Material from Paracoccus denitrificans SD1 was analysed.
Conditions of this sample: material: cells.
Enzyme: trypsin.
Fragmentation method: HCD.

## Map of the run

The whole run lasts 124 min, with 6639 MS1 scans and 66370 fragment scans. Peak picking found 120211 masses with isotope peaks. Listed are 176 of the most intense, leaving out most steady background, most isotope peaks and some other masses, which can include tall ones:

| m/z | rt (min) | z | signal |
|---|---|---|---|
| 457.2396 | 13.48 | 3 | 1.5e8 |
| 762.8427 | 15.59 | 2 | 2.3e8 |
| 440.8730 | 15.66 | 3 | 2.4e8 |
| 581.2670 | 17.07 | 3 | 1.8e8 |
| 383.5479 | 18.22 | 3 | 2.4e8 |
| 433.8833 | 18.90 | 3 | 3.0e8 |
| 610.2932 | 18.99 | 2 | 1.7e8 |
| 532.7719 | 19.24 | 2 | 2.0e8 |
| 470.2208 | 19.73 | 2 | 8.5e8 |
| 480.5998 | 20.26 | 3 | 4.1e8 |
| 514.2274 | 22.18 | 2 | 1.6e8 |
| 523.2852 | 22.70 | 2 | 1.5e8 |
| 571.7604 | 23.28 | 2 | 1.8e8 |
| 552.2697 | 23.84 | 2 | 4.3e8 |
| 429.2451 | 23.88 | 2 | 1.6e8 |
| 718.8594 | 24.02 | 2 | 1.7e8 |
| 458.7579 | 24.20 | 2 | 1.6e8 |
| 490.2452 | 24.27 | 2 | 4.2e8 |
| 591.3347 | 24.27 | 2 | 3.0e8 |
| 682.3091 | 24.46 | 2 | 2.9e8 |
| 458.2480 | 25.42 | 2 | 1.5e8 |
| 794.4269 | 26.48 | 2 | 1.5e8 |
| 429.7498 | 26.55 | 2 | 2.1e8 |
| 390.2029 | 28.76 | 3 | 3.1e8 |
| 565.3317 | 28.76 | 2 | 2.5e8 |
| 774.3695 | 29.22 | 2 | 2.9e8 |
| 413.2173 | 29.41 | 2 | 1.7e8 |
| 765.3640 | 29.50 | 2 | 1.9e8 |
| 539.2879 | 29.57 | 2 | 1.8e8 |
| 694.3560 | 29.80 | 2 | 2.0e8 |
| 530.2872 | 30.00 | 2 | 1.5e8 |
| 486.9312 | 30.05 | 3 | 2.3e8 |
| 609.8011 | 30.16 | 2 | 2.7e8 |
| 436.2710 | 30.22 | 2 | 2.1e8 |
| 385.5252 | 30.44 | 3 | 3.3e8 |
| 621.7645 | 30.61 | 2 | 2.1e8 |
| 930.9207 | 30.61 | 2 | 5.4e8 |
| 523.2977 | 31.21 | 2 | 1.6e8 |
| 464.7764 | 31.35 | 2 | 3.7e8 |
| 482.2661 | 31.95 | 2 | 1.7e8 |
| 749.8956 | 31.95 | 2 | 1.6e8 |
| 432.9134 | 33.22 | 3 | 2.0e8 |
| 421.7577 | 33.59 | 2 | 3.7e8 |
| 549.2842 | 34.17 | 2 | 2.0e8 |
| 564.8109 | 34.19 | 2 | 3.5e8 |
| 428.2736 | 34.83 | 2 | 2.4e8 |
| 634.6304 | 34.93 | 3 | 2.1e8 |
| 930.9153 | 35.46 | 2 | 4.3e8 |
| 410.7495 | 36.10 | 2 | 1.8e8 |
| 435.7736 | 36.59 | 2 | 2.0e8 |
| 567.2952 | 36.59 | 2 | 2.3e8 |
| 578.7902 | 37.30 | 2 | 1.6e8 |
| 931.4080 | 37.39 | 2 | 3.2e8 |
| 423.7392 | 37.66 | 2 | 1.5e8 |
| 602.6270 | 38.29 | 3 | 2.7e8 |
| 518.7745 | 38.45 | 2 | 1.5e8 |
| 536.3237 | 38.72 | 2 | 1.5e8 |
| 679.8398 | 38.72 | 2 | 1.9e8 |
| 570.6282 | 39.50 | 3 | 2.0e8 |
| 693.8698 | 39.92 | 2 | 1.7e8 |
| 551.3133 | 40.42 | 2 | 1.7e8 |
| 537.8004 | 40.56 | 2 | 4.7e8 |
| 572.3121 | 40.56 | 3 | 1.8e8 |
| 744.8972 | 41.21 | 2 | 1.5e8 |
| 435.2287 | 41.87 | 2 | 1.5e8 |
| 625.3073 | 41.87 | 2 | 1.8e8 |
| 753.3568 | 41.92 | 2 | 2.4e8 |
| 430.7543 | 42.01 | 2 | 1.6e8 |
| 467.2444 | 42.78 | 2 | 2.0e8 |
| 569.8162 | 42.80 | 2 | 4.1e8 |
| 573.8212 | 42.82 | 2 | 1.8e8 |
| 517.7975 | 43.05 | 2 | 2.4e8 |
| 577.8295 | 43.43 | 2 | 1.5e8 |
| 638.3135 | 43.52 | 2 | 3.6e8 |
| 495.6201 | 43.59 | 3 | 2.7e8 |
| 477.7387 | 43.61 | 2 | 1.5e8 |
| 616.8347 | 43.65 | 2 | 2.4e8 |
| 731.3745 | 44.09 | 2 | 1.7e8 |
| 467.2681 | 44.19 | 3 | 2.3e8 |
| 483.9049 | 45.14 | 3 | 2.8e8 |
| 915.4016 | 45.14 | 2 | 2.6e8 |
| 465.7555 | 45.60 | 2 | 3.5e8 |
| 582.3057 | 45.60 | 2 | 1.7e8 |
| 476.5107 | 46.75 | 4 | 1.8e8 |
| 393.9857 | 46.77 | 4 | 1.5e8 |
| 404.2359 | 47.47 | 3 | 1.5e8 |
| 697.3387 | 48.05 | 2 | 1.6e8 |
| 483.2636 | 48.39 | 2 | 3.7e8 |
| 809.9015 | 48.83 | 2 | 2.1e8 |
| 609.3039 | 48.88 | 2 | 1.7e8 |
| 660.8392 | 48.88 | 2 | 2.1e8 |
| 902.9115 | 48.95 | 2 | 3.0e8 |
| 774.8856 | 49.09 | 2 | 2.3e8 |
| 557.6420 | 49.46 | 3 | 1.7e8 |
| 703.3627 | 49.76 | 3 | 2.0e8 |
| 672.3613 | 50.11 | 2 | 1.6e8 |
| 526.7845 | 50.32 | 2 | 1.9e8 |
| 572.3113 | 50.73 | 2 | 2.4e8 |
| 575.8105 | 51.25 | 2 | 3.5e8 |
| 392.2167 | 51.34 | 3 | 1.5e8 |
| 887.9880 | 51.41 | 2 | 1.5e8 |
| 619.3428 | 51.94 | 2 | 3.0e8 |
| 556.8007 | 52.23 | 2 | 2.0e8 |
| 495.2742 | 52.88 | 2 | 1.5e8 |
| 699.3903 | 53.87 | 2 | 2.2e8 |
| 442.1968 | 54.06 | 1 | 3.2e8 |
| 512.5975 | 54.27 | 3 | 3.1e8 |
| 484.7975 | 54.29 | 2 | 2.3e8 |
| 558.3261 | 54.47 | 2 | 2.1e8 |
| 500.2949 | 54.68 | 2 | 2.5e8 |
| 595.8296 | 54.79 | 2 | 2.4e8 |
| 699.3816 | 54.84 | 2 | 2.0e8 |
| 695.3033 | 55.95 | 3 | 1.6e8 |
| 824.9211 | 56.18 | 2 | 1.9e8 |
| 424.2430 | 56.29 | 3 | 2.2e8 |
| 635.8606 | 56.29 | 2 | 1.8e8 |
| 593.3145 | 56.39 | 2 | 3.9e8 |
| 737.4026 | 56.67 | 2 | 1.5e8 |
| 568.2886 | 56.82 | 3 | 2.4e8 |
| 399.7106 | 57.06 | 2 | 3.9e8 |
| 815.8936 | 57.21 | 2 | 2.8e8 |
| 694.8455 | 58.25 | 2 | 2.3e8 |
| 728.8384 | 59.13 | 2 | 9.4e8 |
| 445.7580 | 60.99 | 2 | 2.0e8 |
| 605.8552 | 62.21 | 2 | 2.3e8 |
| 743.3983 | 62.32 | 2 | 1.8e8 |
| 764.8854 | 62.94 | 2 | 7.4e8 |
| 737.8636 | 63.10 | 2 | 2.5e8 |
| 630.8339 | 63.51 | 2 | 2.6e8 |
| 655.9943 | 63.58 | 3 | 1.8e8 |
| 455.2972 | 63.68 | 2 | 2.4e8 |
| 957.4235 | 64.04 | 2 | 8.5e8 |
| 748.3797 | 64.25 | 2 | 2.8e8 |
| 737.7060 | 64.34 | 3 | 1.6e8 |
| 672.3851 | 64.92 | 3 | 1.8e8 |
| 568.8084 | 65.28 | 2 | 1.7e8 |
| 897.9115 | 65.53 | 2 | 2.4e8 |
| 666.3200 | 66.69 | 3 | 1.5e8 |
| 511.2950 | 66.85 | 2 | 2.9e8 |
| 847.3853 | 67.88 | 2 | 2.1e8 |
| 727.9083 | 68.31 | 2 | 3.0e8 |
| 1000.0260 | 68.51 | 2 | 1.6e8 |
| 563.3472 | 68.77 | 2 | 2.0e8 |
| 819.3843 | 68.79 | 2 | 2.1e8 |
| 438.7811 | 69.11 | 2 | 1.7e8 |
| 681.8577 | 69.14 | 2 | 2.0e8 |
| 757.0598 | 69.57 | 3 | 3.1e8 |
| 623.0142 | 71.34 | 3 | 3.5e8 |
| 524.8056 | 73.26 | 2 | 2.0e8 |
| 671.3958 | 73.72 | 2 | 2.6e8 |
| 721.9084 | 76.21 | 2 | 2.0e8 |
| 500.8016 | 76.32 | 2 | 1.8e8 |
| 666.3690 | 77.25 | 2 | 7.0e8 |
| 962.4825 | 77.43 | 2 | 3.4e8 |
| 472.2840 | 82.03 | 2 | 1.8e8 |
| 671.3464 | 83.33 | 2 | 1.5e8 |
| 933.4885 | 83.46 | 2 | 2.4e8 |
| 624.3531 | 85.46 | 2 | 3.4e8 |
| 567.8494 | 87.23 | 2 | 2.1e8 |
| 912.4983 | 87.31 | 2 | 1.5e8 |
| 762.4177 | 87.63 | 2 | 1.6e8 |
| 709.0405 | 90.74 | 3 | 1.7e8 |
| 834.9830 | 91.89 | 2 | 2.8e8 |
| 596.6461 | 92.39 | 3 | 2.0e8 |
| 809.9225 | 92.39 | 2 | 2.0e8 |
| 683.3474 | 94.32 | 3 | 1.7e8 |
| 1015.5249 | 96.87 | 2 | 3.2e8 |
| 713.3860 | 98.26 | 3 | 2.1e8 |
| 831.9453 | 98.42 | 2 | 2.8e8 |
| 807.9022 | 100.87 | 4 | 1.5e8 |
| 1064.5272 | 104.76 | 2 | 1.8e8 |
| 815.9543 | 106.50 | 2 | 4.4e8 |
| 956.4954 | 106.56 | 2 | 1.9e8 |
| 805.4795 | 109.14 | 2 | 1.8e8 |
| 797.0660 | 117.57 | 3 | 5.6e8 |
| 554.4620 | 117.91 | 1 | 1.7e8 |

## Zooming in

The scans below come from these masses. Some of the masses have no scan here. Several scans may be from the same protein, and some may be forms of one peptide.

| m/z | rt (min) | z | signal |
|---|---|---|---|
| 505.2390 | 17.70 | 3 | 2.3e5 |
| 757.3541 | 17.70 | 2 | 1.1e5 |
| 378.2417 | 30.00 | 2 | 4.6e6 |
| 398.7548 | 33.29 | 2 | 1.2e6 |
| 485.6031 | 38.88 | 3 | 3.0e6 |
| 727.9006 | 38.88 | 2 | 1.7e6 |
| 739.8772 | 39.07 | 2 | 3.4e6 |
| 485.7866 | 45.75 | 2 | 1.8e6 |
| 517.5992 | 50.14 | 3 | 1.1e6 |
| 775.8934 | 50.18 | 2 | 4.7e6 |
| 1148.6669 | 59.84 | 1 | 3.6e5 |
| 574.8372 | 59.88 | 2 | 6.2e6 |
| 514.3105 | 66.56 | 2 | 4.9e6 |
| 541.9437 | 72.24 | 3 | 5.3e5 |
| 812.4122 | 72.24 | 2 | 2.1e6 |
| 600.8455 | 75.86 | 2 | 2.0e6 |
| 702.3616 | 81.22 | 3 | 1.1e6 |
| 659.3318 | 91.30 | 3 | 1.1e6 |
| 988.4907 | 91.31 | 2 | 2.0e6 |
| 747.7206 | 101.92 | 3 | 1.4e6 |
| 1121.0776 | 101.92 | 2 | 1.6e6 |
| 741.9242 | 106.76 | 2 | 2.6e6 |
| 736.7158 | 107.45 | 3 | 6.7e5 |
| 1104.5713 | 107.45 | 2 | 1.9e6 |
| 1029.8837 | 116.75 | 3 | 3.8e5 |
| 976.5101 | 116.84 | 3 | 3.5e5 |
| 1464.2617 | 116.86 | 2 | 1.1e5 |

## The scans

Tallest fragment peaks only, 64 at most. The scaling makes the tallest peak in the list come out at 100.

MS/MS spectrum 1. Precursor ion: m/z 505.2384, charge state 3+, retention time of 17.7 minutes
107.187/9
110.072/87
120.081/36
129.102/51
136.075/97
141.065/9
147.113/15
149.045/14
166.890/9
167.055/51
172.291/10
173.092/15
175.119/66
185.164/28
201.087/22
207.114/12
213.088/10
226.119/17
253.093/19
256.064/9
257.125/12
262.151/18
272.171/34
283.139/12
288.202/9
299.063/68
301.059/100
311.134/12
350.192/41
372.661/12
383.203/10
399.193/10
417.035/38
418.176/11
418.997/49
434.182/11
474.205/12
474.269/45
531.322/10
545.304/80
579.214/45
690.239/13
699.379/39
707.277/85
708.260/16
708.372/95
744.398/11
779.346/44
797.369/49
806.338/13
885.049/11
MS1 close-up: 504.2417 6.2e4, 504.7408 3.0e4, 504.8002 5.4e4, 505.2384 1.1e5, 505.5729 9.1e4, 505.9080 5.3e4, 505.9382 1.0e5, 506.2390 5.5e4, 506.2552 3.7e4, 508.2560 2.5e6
Call: HDPDNAGVYAANAAK [very strong, 99%]
Annotation: 136.075 is imm. Y; 708.372 is y7; 110.072 is imm. H; 707.277 is b7; 545.304 is y6; 129.102 is y1-H2O; 579.214 is b5; 474.269 is y5; 253.093 is b2; 147.113 is y1; 690.239 is b7-NH3; 806.338 is b8; 257.125 is internal AAN

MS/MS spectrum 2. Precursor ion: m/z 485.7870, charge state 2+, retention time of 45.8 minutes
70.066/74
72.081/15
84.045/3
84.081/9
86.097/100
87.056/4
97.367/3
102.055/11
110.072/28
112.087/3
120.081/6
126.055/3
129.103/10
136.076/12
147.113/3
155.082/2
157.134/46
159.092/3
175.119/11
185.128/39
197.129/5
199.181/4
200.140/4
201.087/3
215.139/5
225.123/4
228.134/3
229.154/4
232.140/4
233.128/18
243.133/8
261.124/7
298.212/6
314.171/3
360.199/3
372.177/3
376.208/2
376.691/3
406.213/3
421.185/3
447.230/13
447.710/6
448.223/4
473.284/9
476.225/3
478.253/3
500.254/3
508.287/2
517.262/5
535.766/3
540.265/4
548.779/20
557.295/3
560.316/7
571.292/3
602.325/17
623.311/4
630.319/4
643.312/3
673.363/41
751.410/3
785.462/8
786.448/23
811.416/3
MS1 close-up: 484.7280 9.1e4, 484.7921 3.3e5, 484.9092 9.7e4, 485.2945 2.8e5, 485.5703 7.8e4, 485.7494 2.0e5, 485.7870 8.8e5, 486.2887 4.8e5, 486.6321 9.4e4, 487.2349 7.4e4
Call: ALIAELQGR [very strong, 99%]
Annotation: 86.097 is imm. L/I; 157.134 is a2; 673.363 is y6; 185.128 is b2; 786.448 is y7; 602.325 is y5; 102.055 is imm. E; 175.119 is y1; 473.284 is y4; 243.133 is internal EL; 298.212 is b3; 215.139 is internal EL-CO; 232.140 is y2; 225.123 is internal EL-H2O; 360.199 is y3; 112.087 is imm. R-NH3; 84.045 is imm. E-H2O; 314.171 is internal IAE; 201.087 is internal AE

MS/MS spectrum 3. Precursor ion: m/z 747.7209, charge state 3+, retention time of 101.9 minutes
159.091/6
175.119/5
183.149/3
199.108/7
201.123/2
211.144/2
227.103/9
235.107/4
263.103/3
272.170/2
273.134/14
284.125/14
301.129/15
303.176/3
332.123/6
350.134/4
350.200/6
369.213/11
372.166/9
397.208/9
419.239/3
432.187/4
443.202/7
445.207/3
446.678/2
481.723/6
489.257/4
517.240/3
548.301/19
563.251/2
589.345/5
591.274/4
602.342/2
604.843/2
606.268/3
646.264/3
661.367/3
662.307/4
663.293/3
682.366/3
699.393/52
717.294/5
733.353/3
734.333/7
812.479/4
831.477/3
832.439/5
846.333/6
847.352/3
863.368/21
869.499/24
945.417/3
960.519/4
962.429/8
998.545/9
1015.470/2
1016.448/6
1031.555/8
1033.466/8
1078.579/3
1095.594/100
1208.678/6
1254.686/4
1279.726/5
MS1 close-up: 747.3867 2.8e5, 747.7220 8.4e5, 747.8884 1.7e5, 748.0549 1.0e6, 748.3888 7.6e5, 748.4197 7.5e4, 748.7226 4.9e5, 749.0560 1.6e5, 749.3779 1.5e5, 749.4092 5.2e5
Call: NWAAYGAEVALPEGLPLWQR [very strong, 99%]
Annotation: 1095.594 is y9; 699.393 is y5; 869.499 is y7; 863.368 is b8; 548.301 is y9^2+; 301.129 is b2; 284.125 is internal PEG; 273.134 is a2; 372.166 is b3; 397.208 is internal LPEG; 227.103 is internal PE; 998.545 is y8; 962.429 is b9; 1033.466 is b10; 199.108 is internal PE-CO; 734.333 is b7; 443.202 is b4; 159.091 is imm. W; 1016.448 is b10-NH3; 1208.678 is y10; 846.333 is b8-NH3; 350.200 is y5^2+; 175.119 is y1; 1279.726 is y11; 717.294 is b7-NH3; 489.257 is y3; 812.479 is y6; 235.107 is internal AY; 606.268 is b5; 663.293 is b6; 1078.579 is y9-NH3; 945.417 is b9-NH3; 682.366 is y5-NH3; 183.149 is internal LP-CO; 646.264 is b6-NH3; 303.176 is y2; 1015.470 is b10-H2O; 602.342 is y4; 211.144 is internal LP; 604.843 is y10^2+

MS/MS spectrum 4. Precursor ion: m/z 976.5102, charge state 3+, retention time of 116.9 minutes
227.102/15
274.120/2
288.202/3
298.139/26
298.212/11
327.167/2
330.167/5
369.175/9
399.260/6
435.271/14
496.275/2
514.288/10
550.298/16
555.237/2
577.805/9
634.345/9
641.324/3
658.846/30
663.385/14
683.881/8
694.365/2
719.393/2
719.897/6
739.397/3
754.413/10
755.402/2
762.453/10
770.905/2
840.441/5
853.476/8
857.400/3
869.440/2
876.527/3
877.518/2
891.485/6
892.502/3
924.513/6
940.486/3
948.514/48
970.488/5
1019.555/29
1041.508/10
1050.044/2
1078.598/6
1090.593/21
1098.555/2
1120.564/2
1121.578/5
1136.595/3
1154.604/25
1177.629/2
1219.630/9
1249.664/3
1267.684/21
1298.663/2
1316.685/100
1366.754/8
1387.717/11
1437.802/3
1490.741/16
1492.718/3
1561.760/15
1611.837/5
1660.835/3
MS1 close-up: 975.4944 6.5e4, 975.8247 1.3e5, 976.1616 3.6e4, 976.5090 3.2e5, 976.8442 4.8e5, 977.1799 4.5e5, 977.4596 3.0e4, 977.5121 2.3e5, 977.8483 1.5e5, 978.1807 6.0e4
Call: ALLTDPQTSGGLLVACAPEAAGEVLDFIR [strong, 90%]
Annotation: 1316.685 is y12; 948.514 is y8; 658.846 is y12^2+; 1019.555 is y9; 298.139 is internal APE; 1154.604 is b12; 1267.684 is b13; 1090.593 is y10; 1490.741 is y14; 550.298 is y4; 227.102 is internal PE; 1561.760 is y15; 435.271 is y3; 663.385 is y5; 298.212 is b3; 1387.717 is y13; 762.453 is y6; 1041.508 is b11; 514.288 is b5; 369.175 is internal APEA; 1219.630 is y11; 1366.754 is b14; 891.485 is y7; 399.260 is b4; 840.441 is b8; 1611.837 is b17; 330.167 is internal LTD; 1660.835 is y16; 1437.802 is b15; 288.202 is y2; 1249.664 is b13-H2O; 739.397 is b7; 1136.595 is b12-H2O; 496.275 is b5-H2O; 274.120 is internal VAC; 1298.663 is y12-H2O; 327.167 is internal PQT; 694.365 is y13^2+; 555.237 is internal PEAAGE

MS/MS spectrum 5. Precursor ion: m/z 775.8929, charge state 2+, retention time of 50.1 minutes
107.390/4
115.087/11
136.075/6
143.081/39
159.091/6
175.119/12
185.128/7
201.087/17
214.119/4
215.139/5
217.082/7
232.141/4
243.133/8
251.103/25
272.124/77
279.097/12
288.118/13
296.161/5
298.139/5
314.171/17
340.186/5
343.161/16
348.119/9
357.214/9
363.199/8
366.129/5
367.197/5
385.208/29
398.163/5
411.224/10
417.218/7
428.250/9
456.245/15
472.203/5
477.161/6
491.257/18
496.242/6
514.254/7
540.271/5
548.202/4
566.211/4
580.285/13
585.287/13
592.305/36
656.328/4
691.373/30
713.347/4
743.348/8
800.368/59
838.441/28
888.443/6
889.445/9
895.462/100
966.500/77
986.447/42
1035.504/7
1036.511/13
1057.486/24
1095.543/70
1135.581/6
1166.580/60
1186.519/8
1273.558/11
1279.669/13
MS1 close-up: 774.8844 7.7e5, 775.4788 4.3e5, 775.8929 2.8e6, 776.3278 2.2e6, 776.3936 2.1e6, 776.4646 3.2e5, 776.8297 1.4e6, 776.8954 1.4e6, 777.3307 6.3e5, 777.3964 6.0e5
Call: AAELAEAGFVTGASTR [very strong, 99%]
Annotation: 895.462 is y9; 966.500 is y10; 272.124 is b3; 1095.543 is y11; 1166.580 is y12; 143.081 is b2; 592.305 is y6; 691.373 is y7; 385.208 is b4; 838.441 is y8; 491.257 is y5; 314.171 is internal AEL; 201.087 is internal AE; 456.245 is b5; 585.287 is b6; 1279.669 is y13; 175.119 is y1; 115.087 is a2; 357.214 is a4; 428.250 is a5; 243.133 is internal EL; 363.199 is y3; 185.128 is internal LA; 215.139 is internal EL-CO; 367.197 is b4-H2O; 296.161 is internal AEL-H2O; 713.347 is b8; 656.328 is b7
Likely also present: DYSEAWGYYGQGR, 2+, precursor 776.33. Ions: 232.141 is y2; 279.097 is b2; 366.129 is b3; 417.218 is y4; 566.211 is b5; 580.285 is y5; 743.348 is y6; 800.368 is y7; 986.447 is y8; 1057.486 is y9; 1186.519 is y10; 1273.558 is y11

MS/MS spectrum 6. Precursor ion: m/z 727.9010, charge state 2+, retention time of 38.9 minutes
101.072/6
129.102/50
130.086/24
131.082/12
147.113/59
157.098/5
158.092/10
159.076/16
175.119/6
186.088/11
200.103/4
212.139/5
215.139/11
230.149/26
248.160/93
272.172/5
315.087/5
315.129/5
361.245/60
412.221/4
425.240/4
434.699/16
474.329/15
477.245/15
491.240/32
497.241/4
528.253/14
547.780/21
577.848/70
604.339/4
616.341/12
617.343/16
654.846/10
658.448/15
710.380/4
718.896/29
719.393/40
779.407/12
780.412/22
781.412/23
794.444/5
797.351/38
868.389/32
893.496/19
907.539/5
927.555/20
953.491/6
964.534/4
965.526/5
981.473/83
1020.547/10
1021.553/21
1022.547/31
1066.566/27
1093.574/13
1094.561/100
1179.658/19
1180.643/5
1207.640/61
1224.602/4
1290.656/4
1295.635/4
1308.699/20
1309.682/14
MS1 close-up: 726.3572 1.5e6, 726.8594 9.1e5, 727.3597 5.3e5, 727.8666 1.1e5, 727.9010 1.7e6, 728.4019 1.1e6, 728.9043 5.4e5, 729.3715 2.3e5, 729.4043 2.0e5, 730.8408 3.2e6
Call: NADARPGDALILTK [very strong, 99%]
Annotation: 1094.561 is b11; 248.160 is y2; 981.473 is b10; 577.848 is y11^2+; 1207.640 is b12; 361.245 is y3; 147.113 is y1; 129.102 is y1-H2O; 719.393 is precursor-NH3^2+; 797.351 is b8; 491.240 is b10^2+; 868.389 is b9; 718.896 is precursor-H2O^2+; 1066.566 is a11; 230.149 is y2-H2O; 130.086 is y1-NH3; 547.780 is b11^2+; 927.555 is y9; 1308.699 is b13; 434.699 is b9^2+; 474.329 is y4; 658.448 is y6; 528.253 is b5; 186.088 is b2; 215.139 is internal LT; 158.092 is a2; 654.846 is b13^2+

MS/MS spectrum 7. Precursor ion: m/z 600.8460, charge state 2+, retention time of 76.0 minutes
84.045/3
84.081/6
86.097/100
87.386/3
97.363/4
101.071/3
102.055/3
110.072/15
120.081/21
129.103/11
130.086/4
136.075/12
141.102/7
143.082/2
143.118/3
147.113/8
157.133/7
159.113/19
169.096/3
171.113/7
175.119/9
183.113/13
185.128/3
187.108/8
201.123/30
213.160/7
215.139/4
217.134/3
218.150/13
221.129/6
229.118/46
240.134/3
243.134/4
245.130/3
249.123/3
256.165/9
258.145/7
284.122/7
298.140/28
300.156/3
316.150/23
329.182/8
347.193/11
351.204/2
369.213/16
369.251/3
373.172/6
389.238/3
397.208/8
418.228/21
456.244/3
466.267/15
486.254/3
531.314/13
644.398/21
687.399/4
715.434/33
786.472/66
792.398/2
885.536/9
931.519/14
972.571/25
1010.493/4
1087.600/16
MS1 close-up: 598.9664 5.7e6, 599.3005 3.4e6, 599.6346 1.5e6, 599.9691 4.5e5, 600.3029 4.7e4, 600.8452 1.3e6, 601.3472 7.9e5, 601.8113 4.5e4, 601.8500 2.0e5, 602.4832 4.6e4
Call: LDSVAALIAEAK [very strong, 99%]
Annotation: 86.097 is imm. L/I; 786.472 is y8; 229.118 is b2; 715.434 is y7; 201.123 is a2; 298.140 is b3-H2O; 972.571 is y10; 316.150 is b3; 644.398 is y6; 418.228 is y4; 159.113 is internal SV-CO; 1087.600 is y11; 218.150 is y2; 531.314 is y5; 347.193 is y3; 129.103 is y1-H2O; 885.536 is y9; 256.165 is internal AAL; 397.208 is b4-H2O; 329.182 is y3-H2O; 147.113 is y1; 187.108 is internal SV; 171.113 is internal VA; 157.133 is internal AL-CO; 258.145 is internal SVA; 84.081 is imm. K-NH3; 373.172 is internal DSVA; 130.086 is y1-NH3; 84.045 is imm. E-H2O; 240.134 is internal SVA-H2O; 143.118 is internal VA-CO; 102.055 is imm. E; 185.128 is internal AL; 369.251 is internal AALI; 486.254 is b5; 169.096 is internal SV-H2O; 143.082 is internal AA

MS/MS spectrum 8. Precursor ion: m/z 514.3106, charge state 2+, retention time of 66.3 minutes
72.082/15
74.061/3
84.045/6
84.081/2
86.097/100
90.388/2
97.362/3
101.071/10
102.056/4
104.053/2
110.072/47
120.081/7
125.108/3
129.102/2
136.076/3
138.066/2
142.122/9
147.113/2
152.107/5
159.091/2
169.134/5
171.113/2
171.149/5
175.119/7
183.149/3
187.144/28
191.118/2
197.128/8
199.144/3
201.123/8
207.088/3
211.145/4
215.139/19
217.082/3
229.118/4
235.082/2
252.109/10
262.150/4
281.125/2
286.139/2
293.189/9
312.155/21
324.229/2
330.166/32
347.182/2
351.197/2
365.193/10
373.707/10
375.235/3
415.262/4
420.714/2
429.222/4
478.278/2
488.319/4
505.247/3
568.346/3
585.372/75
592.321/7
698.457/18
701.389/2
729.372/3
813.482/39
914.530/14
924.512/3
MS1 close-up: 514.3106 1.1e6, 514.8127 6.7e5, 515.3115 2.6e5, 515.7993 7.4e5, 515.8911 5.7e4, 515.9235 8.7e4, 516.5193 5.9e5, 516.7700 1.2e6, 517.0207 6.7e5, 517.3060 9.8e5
Call: LTDLPLLSR [very strong, 99%]
Annotation: 86.097 is imm. L/I; 585.372 is y5; 813.482 is y7; 330.166 is b3; 187.144 is a2; 312.155 is b3-H2O; 215.139 is b2; 698.457 is y6; 914.530 is y8; 293.189 is y5^2+; 197.128 is b2-H2O; 201.123 is internal LS; 175.119 is y1; 488.319 is y4; 262.150 is y2; 211.145 is internal LP; 229.118 is internal DL; 217.082 is internal TD; 375.235 is y3; 183.149 is internal LP-CO; 74.061 is imm. T; 568.346 is y5-NH3; 324.229 is internal LPL

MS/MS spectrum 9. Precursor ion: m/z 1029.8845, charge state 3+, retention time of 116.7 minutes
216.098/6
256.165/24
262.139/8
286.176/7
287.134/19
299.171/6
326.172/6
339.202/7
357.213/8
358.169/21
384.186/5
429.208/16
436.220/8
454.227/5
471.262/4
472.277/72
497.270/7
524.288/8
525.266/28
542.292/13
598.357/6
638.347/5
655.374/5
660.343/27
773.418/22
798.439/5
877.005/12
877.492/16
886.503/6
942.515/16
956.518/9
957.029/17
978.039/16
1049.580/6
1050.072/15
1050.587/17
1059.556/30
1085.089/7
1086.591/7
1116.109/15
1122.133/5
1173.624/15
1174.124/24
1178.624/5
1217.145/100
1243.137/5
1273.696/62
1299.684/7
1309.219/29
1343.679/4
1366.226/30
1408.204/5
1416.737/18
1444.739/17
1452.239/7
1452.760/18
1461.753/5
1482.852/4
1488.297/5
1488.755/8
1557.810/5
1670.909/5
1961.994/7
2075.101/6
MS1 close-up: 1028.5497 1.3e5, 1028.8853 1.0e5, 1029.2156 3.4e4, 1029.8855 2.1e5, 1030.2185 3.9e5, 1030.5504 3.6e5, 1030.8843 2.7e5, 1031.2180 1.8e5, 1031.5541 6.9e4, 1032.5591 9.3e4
Call: IAATNAISDIYAMGGRPIMALAILGMPIDK [very strong, 99%]
Annotation: 1217.145 is y23^2+; 472.277 is y4; 1273.696 is y24^2+; 1059.556 is y20^2+; 1366.226 is y26^2+; 1309.219 is y25^2+; 525.266 is b6-NH3; 660.343 is y6; 1174.124 is y22^2+ 13C; 256.165 is b3; 773.418 is y7; 358.169 is internal AATN; 287.134 is internal ATN; 1416.737 is y27^2+; 942.515 is y18^2+; 978.039 is y19^2+; 1116.109 is y21^2+; 1173.624 is y22^2+; 542.292 is b6; 877.005 is y17^2+; 524.288 is b6-H2O; 262.139 is y2; 357.213 is b4; 339.202 is b4-H2O; 1452.239 is y28^2+; 1299.684 is b26-H2O^2+; 216.098 is internal TN; 299.171 is internal NAI; 326.172 is internal PID; 886.503 is y8; 454.227 is b5-NH3; 638.347 is b7-NH3; 655.374 is b7; 1408.204 is y27-NH3^2+; 1482.852 is y14; 471.262 is b5

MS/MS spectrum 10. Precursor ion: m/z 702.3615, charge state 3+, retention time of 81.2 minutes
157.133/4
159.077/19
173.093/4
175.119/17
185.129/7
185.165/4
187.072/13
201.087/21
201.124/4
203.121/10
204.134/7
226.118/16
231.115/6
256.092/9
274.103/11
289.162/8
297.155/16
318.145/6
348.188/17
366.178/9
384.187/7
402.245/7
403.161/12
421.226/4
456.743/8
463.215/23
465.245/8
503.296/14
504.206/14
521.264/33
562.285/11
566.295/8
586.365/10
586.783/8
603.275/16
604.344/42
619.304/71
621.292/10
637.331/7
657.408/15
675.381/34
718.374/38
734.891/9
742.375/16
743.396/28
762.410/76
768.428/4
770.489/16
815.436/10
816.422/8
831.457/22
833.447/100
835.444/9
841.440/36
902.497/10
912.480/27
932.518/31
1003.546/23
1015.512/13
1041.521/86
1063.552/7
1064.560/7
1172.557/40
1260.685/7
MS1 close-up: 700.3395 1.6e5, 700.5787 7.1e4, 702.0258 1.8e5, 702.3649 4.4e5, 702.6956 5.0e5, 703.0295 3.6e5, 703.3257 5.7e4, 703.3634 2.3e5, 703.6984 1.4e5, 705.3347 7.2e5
Call: KGALDEAGVAEMVASATTLNR isolated at M+1 [very strong, 99%]
Annotation: 833.447 is y8; 1041.521 is b11; 762.410 is y7; 604.344 is y5; 1172.557 is b12; 841.440 is b9; 675.381 is y6; 521.264 is b11^2+; 932.518 is y9; 912.480 is b10; 201.087 is internal EA; 159.077 is internal AS; 175.119 is y1; 742.375 is b8; 503.296 is y4; 815.436 is y8-H2O; 203.121 is internal MV-CO; 289.162 is y2; 456.743 is b10^2+; 816.422 is y8-NH3; 586.783 is b12^2+; 1064.560 is y10 13C; 1063.552 is y10; 402.245 is y3; 185.129 is internal AL; 231.115 is internal MV; 157.133 is internal AL-CO; 421.226 is b9^2+; 173.093 is internal AT

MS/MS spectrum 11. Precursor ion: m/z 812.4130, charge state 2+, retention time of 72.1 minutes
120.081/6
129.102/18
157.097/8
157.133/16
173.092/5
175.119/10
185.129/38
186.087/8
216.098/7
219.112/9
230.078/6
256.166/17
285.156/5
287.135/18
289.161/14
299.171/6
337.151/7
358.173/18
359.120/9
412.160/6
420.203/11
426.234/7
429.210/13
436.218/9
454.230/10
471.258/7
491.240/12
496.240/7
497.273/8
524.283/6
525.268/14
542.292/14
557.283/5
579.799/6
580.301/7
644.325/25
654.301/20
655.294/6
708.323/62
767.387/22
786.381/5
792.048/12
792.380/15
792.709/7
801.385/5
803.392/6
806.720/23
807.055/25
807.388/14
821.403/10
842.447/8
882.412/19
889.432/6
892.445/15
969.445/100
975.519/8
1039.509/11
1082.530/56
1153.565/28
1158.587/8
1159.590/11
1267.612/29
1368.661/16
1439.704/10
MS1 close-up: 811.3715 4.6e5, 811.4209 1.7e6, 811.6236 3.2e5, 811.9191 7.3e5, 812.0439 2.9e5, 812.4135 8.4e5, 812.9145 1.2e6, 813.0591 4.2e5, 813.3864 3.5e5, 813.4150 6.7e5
Relative to scan 9, this peptide measures about 1463.82 Da lighter. Shared peaks include that scan's b3, b5 and b6.
Call: IAATNAISDIYAMGGR [very strong, 99%]
Annotation: 969.445 is y9; 1082.530 is y10; 185.129 is b2; 1267.612 is y12; 1153.565 is y11; 767.387 is y7; 654.301 is y6; 882.412 is y8; 287.135 is internal ATN; 358.173 is internal AATN; 256.166 is b3; 157.133 is a2; 1368.661 is y13; 525.268 is b6-NH3; 289.161 is y3; 542.292 is b6; 491.240 is y5; 420.203 is y4; 175.119 is y1; 454.230 is b5-NH3; 1439.704 is y14; 186.087 is internal NA; 471.258 is b5; 216.098 is internal TN; 299.171 is internal NAI; 524.283 is b6-H2O; 173.092 is internal AT

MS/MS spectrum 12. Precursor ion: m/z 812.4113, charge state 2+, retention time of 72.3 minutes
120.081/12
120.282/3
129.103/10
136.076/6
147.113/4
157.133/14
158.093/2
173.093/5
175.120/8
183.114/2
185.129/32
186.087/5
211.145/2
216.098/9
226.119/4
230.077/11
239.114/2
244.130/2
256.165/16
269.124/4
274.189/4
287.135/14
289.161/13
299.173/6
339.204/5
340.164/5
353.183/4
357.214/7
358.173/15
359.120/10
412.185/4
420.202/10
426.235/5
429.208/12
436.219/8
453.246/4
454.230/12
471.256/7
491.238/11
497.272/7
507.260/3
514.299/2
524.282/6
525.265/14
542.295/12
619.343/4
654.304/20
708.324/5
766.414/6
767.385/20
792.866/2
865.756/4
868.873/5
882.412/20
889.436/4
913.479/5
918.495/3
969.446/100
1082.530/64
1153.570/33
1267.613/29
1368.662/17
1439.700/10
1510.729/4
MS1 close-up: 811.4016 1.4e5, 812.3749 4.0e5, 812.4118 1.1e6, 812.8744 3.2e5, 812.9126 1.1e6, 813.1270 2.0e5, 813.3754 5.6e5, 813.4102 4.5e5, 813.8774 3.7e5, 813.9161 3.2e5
The same precursor as scan 11 and at about the same time. Recurring here: that scan's y7, y8, y9, y10, y11, y12, y13 and y14.
Call: IAATNAISDIYAMGGR [very strong, 99%]
Annotation: 969.446 is y9; 1082.530 is y10; 1153.570 is y11; 185.129 is b2; 1267.613 is y12; 654.304 is y6; 767.385 is y7; 882.412 is y8; 1368.662 is y13; 256.165 is b3; 358.173 is internal AATN; 287.135 is internal ATN; 525.265 is b6-NH3; 157.133 is a2; 289.161 is y3; 542.295 is b6; 454.230 is b5-NH3; 491.238 is y5; 1439.700 is y14; 420.202 is y4; 216.098 is internal TN; 175.120 is y1; 471.256 is b5; 357.214 is b4; 524.282 is b6-H2O; 136.076 is imm. Y; 299.173 is internal NAI; 173.093 is internal AT; 339.204 is b4-H2O; 186.087 is internal NA; 1510.729 is y15; 453.246 is b5-H2O; 269.124 is internal ATN-H2O; 226.119 is internal AAT-H2O; 158.093 is y1-NH3; 514.299 is a6; 244.130 is internal AAT

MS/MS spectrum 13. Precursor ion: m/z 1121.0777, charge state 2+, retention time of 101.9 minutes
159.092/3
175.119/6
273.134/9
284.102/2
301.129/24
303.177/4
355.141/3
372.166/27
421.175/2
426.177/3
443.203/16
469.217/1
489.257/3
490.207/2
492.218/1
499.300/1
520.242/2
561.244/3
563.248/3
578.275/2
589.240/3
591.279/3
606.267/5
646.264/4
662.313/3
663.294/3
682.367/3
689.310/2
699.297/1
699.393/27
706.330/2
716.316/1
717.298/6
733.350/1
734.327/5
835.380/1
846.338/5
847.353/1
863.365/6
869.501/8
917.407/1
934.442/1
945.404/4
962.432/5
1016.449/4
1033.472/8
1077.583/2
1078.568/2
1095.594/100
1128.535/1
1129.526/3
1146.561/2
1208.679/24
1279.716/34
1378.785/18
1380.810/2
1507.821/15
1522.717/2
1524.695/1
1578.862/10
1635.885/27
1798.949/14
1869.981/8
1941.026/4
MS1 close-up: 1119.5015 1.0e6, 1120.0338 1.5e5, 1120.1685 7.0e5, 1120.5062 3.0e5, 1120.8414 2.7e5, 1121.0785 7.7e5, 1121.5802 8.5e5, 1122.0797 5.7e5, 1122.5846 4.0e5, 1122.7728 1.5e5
The same neutral mass as scan 3, in a different charge state and at about the same time. Recurring here: scan 3's y1, y2, y3, y5, y7, y9, y10 and y11.
Call: NWAAYGAEVALPEGLPLWQR [very strong, 99%]
Annotation: 1095.594 is y9; 1279.716 is y11; 372.166 is b3; 699.393 is y5; 1635.885 is y15; 301.129 is b2; 1208.679 is y10; 1378.785 is y12; 443.203 is b4; 1507.821 is y13; 1798.949 is y16; 1578.862 is y14; 273.134 is a2; 1869.981 is y17; 869.501 is y7; 1033.472 is b10; 863.365 is b8; 717.298 is b7-NH3; 175.119 is y1; 606.267 is b5; 734.327 is b7; 962.432 is b9; 846.338 is b8-NH3; 1016.449 is b10-NH3; 945.404 is b9-NH3; 1941.026 is y18; 303.177 is y2; 646.264 is b6-NH3; 159.092 is imm. W; 1129.526 is b11-NH3; 426.177 is b4-NH3; 589.240 is b5-NH3; 663.294 is b6; 489.257 is y3; 355.141 is b3-NH3; 682.367 is y5-NH3; 1146.561 is b11; 1078.568 is y9-NH3; 284.102 is b2-NH3; 578.275 is a5; 421.175 is internal YGAE; 706.330 is a7; 1077.583 is y9-H2O; 716.316 is b7-H2O; 934.442 is a9

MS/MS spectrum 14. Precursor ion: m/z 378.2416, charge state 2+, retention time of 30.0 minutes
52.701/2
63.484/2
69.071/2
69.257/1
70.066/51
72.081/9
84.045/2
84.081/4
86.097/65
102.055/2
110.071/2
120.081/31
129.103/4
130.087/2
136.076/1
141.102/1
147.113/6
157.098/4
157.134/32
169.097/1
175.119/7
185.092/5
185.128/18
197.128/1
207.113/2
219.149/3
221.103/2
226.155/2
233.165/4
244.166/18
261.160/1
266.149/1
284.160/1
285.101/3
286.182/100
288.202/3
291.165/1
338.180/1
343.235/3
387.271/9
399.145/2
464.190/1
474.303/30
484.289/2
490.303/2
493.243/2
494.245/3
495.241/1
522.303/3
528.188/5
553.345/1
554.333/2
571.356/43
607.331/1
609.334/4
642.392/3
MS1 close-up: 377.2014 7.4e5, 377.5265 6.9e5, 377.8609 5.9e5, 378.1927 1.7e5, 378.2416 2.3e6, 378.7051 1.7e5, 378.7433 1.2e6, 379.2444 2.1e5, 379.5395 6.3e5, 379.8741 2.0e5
Call: LAPSVLR [very strong, 99%]
Annotation: 286.182 is y5^2+; 86.097 is imm. L/I; 70.066 is imm. P; 571.356 is y5; 157.134 is a2; 474.303 is y4; 185.128 is b2; 387.271 is y3; 72.081 is imm. V; 175.119 is y1; 185.092 is internal PS; 157.098 is internal PS-CO; 642.392 is y6; 288.202 is y2; 554.333 is y5-NH3; 284.160 is internal PSV; 553.345 is y5-H2O; 169.097 is internal AP; 141.102 is internal AP-CO; 266.149 is internal PSV-H2O
Likely also present: M(+15.99)HGGEIFVPK, 3+, precursor 377.53. Ions: 147.113 is y1; 244.166 is y2; 285.101 is b2; 343.235 is y3; 399.145 is b4; 490.303 is y4; 528.188 is b5

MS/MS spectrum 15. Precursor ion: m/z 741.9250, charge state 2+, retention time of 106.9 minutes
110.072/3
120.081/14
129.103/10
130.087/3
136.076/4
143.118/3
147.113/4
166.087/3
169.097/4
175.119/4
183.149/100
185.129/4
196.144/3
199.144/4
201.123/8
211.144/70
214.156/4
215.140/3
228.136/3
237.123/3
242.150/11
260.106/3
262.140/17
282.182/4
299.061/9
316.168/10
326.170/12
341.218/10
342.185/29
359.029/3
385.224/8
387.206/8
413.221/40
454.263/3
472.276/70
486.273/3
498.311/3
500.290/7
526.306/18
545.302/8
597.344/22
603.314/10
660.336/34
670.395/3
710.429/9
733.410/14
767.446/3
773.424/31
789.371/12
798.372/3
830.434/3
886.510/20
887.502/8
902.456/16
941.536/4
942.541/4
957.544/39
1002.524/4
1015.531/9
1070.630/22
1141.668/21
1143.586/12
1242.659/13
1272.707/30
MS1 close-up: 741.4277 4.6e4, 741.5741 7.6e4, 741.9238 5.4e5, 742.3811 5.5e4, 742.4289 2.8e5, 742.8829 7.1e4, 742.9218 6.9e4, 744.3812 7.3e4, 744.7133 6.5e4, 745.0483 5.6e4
Against scan 9, this peptide measures about 1604.80 Da lighter. The peaks in common include scan 9's y2, y4, y6, y7 and y8.
Call: PIMALAILGMPIDK [very strong, 99%]
Annotation: 183.149 is a2; 472.276 is y4; 211.144 is b2; 413.221 is b4; 957.544 is y9; 660.336 is y6; 773.424 is y7; 1272.707 is y12; 342.185 is b3; 597.344 is b6; 1070.630 is y10; 1141.668 is y11; 886.510 is y8; 526.306 is b5; 262.140 is y2; 733.410 is precursor-NH3^2+; 326.170 is internal PID; 129.103 is y1-H2O; 316.168 is internal IMA; 603.314 is y5; 710.429 is b7; 387.206 is internal MALA; 385.224 is a4; 185.129 is internal AL; 147.113 is y1; 454.263 is y4-H2O; 498.311 is a5; 130.087 is y1-NH3

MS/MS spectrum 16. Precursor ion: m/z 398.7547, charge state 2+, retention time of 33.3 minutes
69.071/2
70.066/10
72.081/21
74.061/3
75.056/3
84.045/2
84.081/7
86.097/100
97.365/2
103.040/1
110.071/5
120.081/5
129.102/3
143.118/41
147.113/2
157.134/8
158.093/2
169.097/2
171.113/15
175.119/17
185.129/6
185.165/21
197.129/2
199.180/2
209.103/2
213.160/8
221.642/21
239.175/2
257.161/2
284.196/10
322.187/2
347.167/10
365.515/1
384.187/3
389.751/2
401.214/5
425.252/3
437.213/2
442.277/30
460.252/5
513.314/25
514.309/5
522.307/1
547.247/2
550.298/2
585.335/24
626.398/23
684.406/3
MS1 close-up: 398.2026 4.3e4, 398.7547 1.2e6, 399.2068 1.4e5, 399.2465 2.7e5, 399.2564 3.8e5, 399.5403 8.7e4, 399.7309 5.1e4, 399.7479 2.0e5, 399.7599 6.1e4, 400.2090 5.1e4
Call: GIIAPAVR [very strong, 98%]
Annotation: 86.097 is imm. L/I; 143.118 is a2; 442.277 is y4; 513.314 is y5; 626.398 is y6; 72.081 is imm. V; 221.642 is y4^2+; 175.119 is y1; 171.113 is b2; 284.196 is b3; 70.066 is imm. P; 157.134 is internal IA-CO; 185.129 is internal IA; 425.252 is y4-NH3; 169.097 is internal AP; 257.161 is y5^2+; 389.751 is precursor-H2O^2+; 158.093 is y1-NH3

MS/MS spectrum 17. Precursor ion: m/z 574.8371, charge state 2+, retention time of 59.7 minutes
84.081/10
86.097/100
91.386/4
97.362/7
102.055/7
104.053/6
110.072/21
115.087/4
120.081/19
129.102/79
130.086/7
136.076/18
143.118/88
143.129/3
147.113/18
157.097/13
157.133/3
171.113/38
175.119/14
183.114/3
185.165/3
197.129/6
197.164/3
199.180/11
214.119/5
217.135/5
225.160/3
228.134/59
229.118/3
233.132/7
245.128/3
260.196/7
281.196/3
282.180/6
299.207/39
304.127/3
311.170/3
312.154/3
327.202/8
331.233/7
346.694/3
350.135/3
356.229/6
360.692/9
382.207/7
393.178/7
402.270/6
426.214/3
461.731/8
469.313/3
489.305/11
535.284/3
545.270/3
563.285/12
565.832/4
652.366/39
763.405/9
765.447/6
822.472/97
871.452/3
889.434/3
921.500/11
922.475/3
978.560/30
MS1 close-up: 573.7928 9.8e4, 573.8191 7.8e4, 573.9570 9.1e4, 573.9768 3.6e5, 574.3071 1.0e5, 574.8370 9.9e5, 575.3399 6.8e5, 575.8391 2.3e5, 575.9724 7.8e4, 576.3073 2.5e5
Call: GLGVGIYSAAIK [very strong, 99%]
Annotation: 86.097 is imm. L/I; 822.472 is y8; 143.118 is a2; 129.102 is y1-H2O; 228.134 is b3; 652.366 is y6; 299.207 is a4; 171.113 is b2; 978.560 is y10; 136.076 is imm. Y; 147.113 is y1; 157.097 is internal GV; 489.305 is y5; 84.081 is imm. K-NH3; 327.202 is b4; 130.086 is y1-NH3; 393.178 is internal YSAA; 331.233 is y3; 260.196 is y2; 765.447 is y7; 402.270 is y4; 214.119 is internal GVG; 565.832 is precursor-H2O^2+

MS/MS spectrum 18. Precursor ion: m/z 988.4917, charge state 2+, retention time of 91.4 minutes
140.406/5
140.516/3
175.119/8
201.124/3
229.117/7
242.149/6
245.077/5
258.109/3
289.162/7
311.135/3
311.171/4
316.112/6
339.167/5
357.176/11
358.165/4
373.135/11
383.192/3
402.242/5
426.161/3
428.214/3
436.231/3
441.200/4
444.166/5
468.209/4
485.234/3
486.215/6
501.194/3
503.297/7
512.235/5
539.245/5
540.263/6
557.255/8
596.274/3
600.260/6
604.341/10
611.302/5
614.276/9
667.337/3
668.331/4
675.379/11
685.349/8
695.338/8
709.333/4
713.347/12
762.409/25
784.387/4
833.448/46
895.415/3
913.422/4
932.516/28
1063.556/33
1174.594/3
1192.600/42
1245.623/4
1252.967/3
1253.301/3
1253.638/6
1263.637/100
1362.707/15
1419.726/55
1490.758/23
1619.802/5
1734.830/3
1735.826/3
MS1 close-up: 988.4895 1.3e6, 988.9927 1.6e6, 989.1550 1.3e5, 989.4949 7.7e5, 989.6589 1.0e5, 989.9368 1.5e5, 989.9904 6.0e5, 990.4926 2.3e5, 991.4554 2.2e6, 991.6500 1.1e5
Call: GALDEAGVAEMVASATTLNR [very strong, 99%]
Annotation: 1263.637 is y12; 1419.726 is y14; 833.448 is y8; 1192.600 is y11; 1063.556 is y10; 932.516 is y9; 762.409 is y7; 1490.758 is y15; 1362.707 is y13; 713.347 is b8; 675.379 is y6; 357.176 is b4; 373.135 is internal DEAG; 604.341 is y5; 614.276 is b7; 175.119 is y1; 685.349 is a8; 695.338 is b8-H2O; 557.255 is b6; 503.297 is y4; 229.117 is internal LD; 289.162 is y2; 486.215 is b5; 316.112 is internal DEA; 242.149 is b3; 539.245 is b6-H2O; 339.167 is b4-H2O; 245.077 is internal DE; 402.242 is y3; 1619.802 is y16; 784.387 is b9; 913.422 is b10; 1245.623 is y12-H2O; 468.209 is b5-H2O; 596.274 is b7-H2O; 1735.826 is y17 13C; 1174.594 is y11-H2O; 258.109 is internal EAG; 1734.830 is y17; 895.415 is b10-H2O; 201.124 is internal LD-CO

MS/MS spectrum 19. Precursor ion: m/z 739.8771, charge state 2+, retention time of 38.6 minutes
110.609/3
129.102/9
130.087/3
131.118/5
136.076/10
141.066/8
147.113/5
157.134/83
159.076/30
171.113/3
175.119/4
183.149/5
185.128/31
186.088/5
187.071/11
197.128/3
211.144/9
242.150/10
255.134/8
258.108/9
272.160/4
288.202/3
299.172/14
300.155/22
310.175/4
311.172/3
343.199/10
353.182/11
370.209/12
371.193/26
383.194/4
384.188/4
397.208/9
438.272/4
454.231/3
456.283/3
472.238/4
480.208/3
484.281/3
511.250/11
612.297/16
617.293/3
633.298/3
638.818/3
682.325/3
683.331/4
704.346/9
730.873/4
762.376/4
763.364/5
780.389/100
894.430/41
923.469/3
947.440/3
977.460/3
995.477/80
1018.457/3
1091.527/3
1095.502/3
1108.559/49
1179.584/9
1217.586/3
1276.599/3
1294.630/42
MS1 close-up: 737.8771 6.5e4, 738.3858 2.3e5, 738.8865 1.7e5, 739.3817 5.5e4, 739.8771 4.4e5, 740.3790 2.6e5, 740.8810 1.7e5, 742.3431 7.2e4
Call: unidentified

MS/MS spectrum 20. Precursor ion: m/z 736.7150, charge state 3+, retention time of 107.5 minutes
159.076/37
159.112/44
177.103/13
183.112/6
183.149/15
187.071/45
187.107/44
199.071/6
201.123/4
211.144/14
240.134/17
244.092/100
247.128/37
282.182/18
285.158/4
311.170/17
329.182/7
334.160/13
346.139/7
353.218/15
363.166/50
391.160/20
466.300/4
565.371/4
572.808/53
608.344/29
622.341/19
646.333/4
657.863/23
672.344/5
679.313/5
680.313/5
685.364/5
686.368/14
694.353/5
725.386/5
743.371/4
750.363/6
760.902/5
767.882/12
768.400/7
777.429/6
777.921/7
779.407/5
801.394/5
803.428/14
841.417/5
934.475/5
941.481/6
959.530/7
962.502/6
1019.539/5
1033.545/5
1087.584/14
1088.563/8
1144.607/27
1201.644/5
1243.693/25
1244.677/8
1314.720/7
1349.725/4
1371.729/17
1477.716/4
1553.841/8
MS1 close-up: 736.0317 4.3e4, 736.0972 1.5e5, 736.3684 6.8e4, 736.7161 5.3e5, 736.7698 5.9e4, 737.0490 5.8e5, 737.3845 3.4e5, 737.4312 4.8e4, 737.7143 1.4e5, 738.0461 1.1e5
Call: DAGFPLAAIVGHAEQGVAGISVE [strong, 90%]
Annotation: 244.092 is b3; 363.166 is a4; 187.071 is b2; 159.076 is a2; 247.128 is y2; 391.160 is b4; 282.182 is internal PLA; 353.218 is internal PLAA; 334.160 is y3; 767.882 is b16^2+; 329.182 is internal AGIS; 285.158 is internal QGV; 565.371 is internal PLAAIV; 743.371 is b8; 466.300 is internal PLAAI

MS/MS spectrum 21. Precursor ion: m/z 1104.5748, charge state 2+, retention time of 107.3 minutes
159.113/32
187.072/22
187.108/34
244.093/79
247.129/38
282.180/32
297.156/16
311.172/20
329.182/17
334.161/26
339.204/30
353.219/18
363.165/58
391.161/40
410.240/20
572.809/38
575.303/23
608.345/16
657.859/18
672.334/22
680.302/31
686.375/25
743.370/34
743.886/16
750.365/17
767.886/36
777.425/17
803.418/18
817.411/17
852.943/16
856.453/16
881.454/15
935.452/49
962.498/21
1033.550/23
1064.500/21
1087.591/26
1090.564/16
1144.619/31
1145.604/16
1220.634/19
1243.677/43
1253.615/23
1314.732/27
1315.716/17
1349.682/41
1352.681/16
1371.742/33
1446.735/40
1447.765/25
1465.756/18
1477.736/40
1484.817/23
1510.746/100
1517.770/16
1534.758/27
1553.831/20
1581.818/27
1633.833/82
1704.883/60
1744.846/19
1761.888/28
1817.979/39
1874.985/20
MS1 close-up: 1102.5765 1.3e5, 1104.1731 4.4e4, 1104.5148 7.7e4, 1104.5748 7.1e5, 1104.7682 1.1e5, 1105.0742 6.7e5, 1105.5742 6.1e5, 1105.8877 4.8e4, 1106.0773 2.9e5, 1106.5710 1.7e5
Same neutral mass as scan 20, in a different charge state and at about the same time. The peaks in common include scan 20's b2, b3, b4, b8, b16^2+, y2 and y3.
Call: DAGFPLAAIVGHAEQGVAGISVE [strong, 90%]
Annotation: 1633.833 is b17; 244.093 is b3; 1704.883 is b18; 363.165 is a4; 1349.682 is b14; 1477.736 is b15; 391.161 is b4; 1817.979 is y19; 247.129 is y2; 767.886 is b16^2+; 187.108 is internal SV; 743.370 is b8; 159.113 is internal SV-CO; 282.180 is internal PLA; 1761.888 is b19; 1534.758 is b16; 334.161 is y3; 1447.765 is y15-H2O; 575.303 is y6; 1253.615 is y13; 187.072 is b2; 672.334 is b7; 1874.985 is b20; 1220.634 is b13; 1744.846 is b19-NH3; 1465.756 is y15; 353.219 is internal PLAA; 817.411 is b17^2+; 329.182 is internal AGIS; 852.943 is b18^2+; 856.453 is b9; 1352.681 is y14; 881.454 is b19^2+

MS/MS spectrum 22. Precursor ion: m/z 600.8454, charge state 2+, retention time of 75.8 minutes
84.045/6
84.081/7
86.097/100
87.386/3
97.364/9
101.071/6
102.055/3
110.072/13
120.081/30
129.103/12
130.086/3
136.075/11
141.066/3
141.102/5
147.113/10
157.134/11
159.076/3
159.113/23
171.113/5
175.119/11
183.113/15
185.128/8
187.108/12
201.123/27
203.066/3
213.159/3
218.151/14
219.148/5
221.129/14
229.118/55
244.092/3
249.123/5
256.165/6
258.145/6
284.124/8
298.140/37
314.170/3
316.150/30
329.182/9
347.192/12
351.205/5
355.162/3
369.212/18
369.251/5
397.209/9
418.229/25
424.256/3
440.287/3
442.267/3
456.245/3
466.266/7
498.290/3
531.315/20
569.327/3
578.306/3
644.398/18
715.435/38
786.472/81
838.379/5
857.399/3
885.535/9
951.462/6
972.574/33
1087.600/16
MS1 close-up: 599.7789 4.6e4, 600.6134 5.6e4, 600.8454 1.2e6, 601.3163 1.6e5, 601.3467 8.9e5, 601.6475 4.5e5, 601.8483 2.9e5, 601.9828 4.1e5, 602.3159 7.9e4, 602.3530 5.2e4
Same precursor as scan 7 and at about the same time. Recurring here: scan 7's y4, y5, y6, y7, y8, y9, y10 and y11.
Call: LDSVAALIAEAK [very strong, 99%]
Annotation: 86.097 is imm. L/I; 786.472 is y8; 229.118 is b2; 715.435 is y7; 298.140 is b3-H2O; 972.574 is y10; 316.150 is b3; 201.123 is a2; 418.229 is y4; 159.113 is internal SV-CO; 531.315 is y5; 644.398 is y6; 1087.600 is y11; 218.151 is y2; 129.103 is y1-H2O; 347.192 is y3; 187.108 is internal SV; 157.134 is internal AL-CO; 147.113 is y1; 397.209 is b4-H2O; 329.182 is y3-H2O; 885.535 is y9; 185.128 is internal AL; 84.081 is imm. K-NH3; 84.045 is imm. E-H2O; 256.165 is internal AAL; 258.145 is internal SVA; 171.113 is internal VA; 369.251 is internal AALI; 203.066 is internal DS; 130.086 is y1-NH3; 314.170 is internal IAE; 102.055 is imm. E

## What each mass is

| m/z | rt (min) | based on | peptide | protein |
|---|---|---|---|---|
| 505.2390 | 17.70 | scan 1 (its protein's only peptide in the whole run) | HDPDNAGVYAANAAK | znuA (rests on one peptide) |
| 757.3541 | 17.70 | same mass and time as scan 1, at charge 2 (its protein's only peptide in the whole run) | HDPDNAGVYAANAAK | znuA (rests on one peptide) |
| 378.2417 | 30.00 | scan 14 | LAPSVLR | selD |
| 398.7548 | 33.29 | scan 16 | GIIAPAVR | Putative transcriptional regulator, MerR family (A1B7Q4) |
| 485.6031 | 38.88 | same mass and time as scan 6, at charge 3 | NADARPGDALILTK | selD |
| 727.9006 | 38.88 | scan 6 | NADARPGDALILTK | selD |
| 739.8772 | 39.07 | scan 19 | unassigned | - |
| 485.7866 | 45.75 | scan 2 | ALIAELQGR | Putative transcriptional regulator, MerR family (A1B7Q4) |
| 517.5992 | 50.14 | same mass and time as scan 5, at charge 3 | AAELAEAGFVTGASTR | selD |
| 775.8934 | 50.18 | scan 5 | AAELAEAGFVTGASTR | selD |
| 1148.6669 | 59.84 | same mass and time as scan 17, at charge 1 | GLGVGIYSAAIK | selD |
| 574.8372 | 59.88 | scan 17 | GLGVGIYSAAIK | selD |
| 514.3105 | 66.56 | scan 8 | LTDLPLLSR | selD |
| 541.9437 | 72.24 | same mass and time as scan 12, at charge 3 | IAATNAISDIYAMGGR | selD |
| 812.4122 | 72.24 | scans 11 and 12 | IAATNAISDIYAMGGR | selD |
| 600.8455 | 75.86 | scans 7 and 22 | LDSVAALIAEAK | Putative transcriptional regulator, MerR family (A1B7Q4) |
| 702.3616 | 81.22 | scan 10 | KGALDEAGVAEMVASATTLNR isolated at M+1 | selD |
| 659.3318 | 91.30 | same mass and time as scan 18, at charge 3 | GALDEAGVAEMVASATTLNR | selD |
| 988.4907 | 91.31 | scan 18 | GALDEAGVAEMVASATTLNR | selD |
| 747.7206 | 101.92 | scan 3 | NWAAYGAEVALPEGLPLWQR | selD |
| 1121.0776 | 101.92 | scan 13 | NWAAYGAEVALPEGLPLWQR | selD |
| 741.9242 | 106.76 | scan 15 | PIMALAILGMPIDK | selD |
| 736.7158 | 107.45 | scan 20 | DAGFPLAAIVGHAEQGVAGISVE | selD |
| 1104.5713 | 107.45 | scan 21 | DAGFPLAAIVGHAEQGVAGISVE | selD |
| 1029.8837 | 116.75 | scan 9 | IAATNAISDIYAMGGRPIMALAILGMPIDK | selD |
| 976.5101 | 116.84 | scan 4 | ALLTDPQTSGGLLVACAPEAAGEVLDFIR | selD |
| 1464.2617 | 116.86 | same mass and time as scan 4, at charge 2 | ALLTDPQTSGGLLVACAPEAAGEVLDFIR | selD |

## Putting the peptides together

- Scans 2, 7, 16 and 22: 3 peptides of Putative transcriptional regulator, MerR family (Pden_3477, A1B7Q4). These scans cover residues 24-31, 88-99 and 107-115 of its 120 residues.
- Scans 3, 4, 5, 6, 8, 9, 10, 11, 12, 13, 14, 15, 17, 18, 20 and 21: 13 peptides of Selenide, water dikinase (selD, A1B5L3). These scans cover residues 20-26, 82-111, 164-210 and 251-347 of its 347 residues.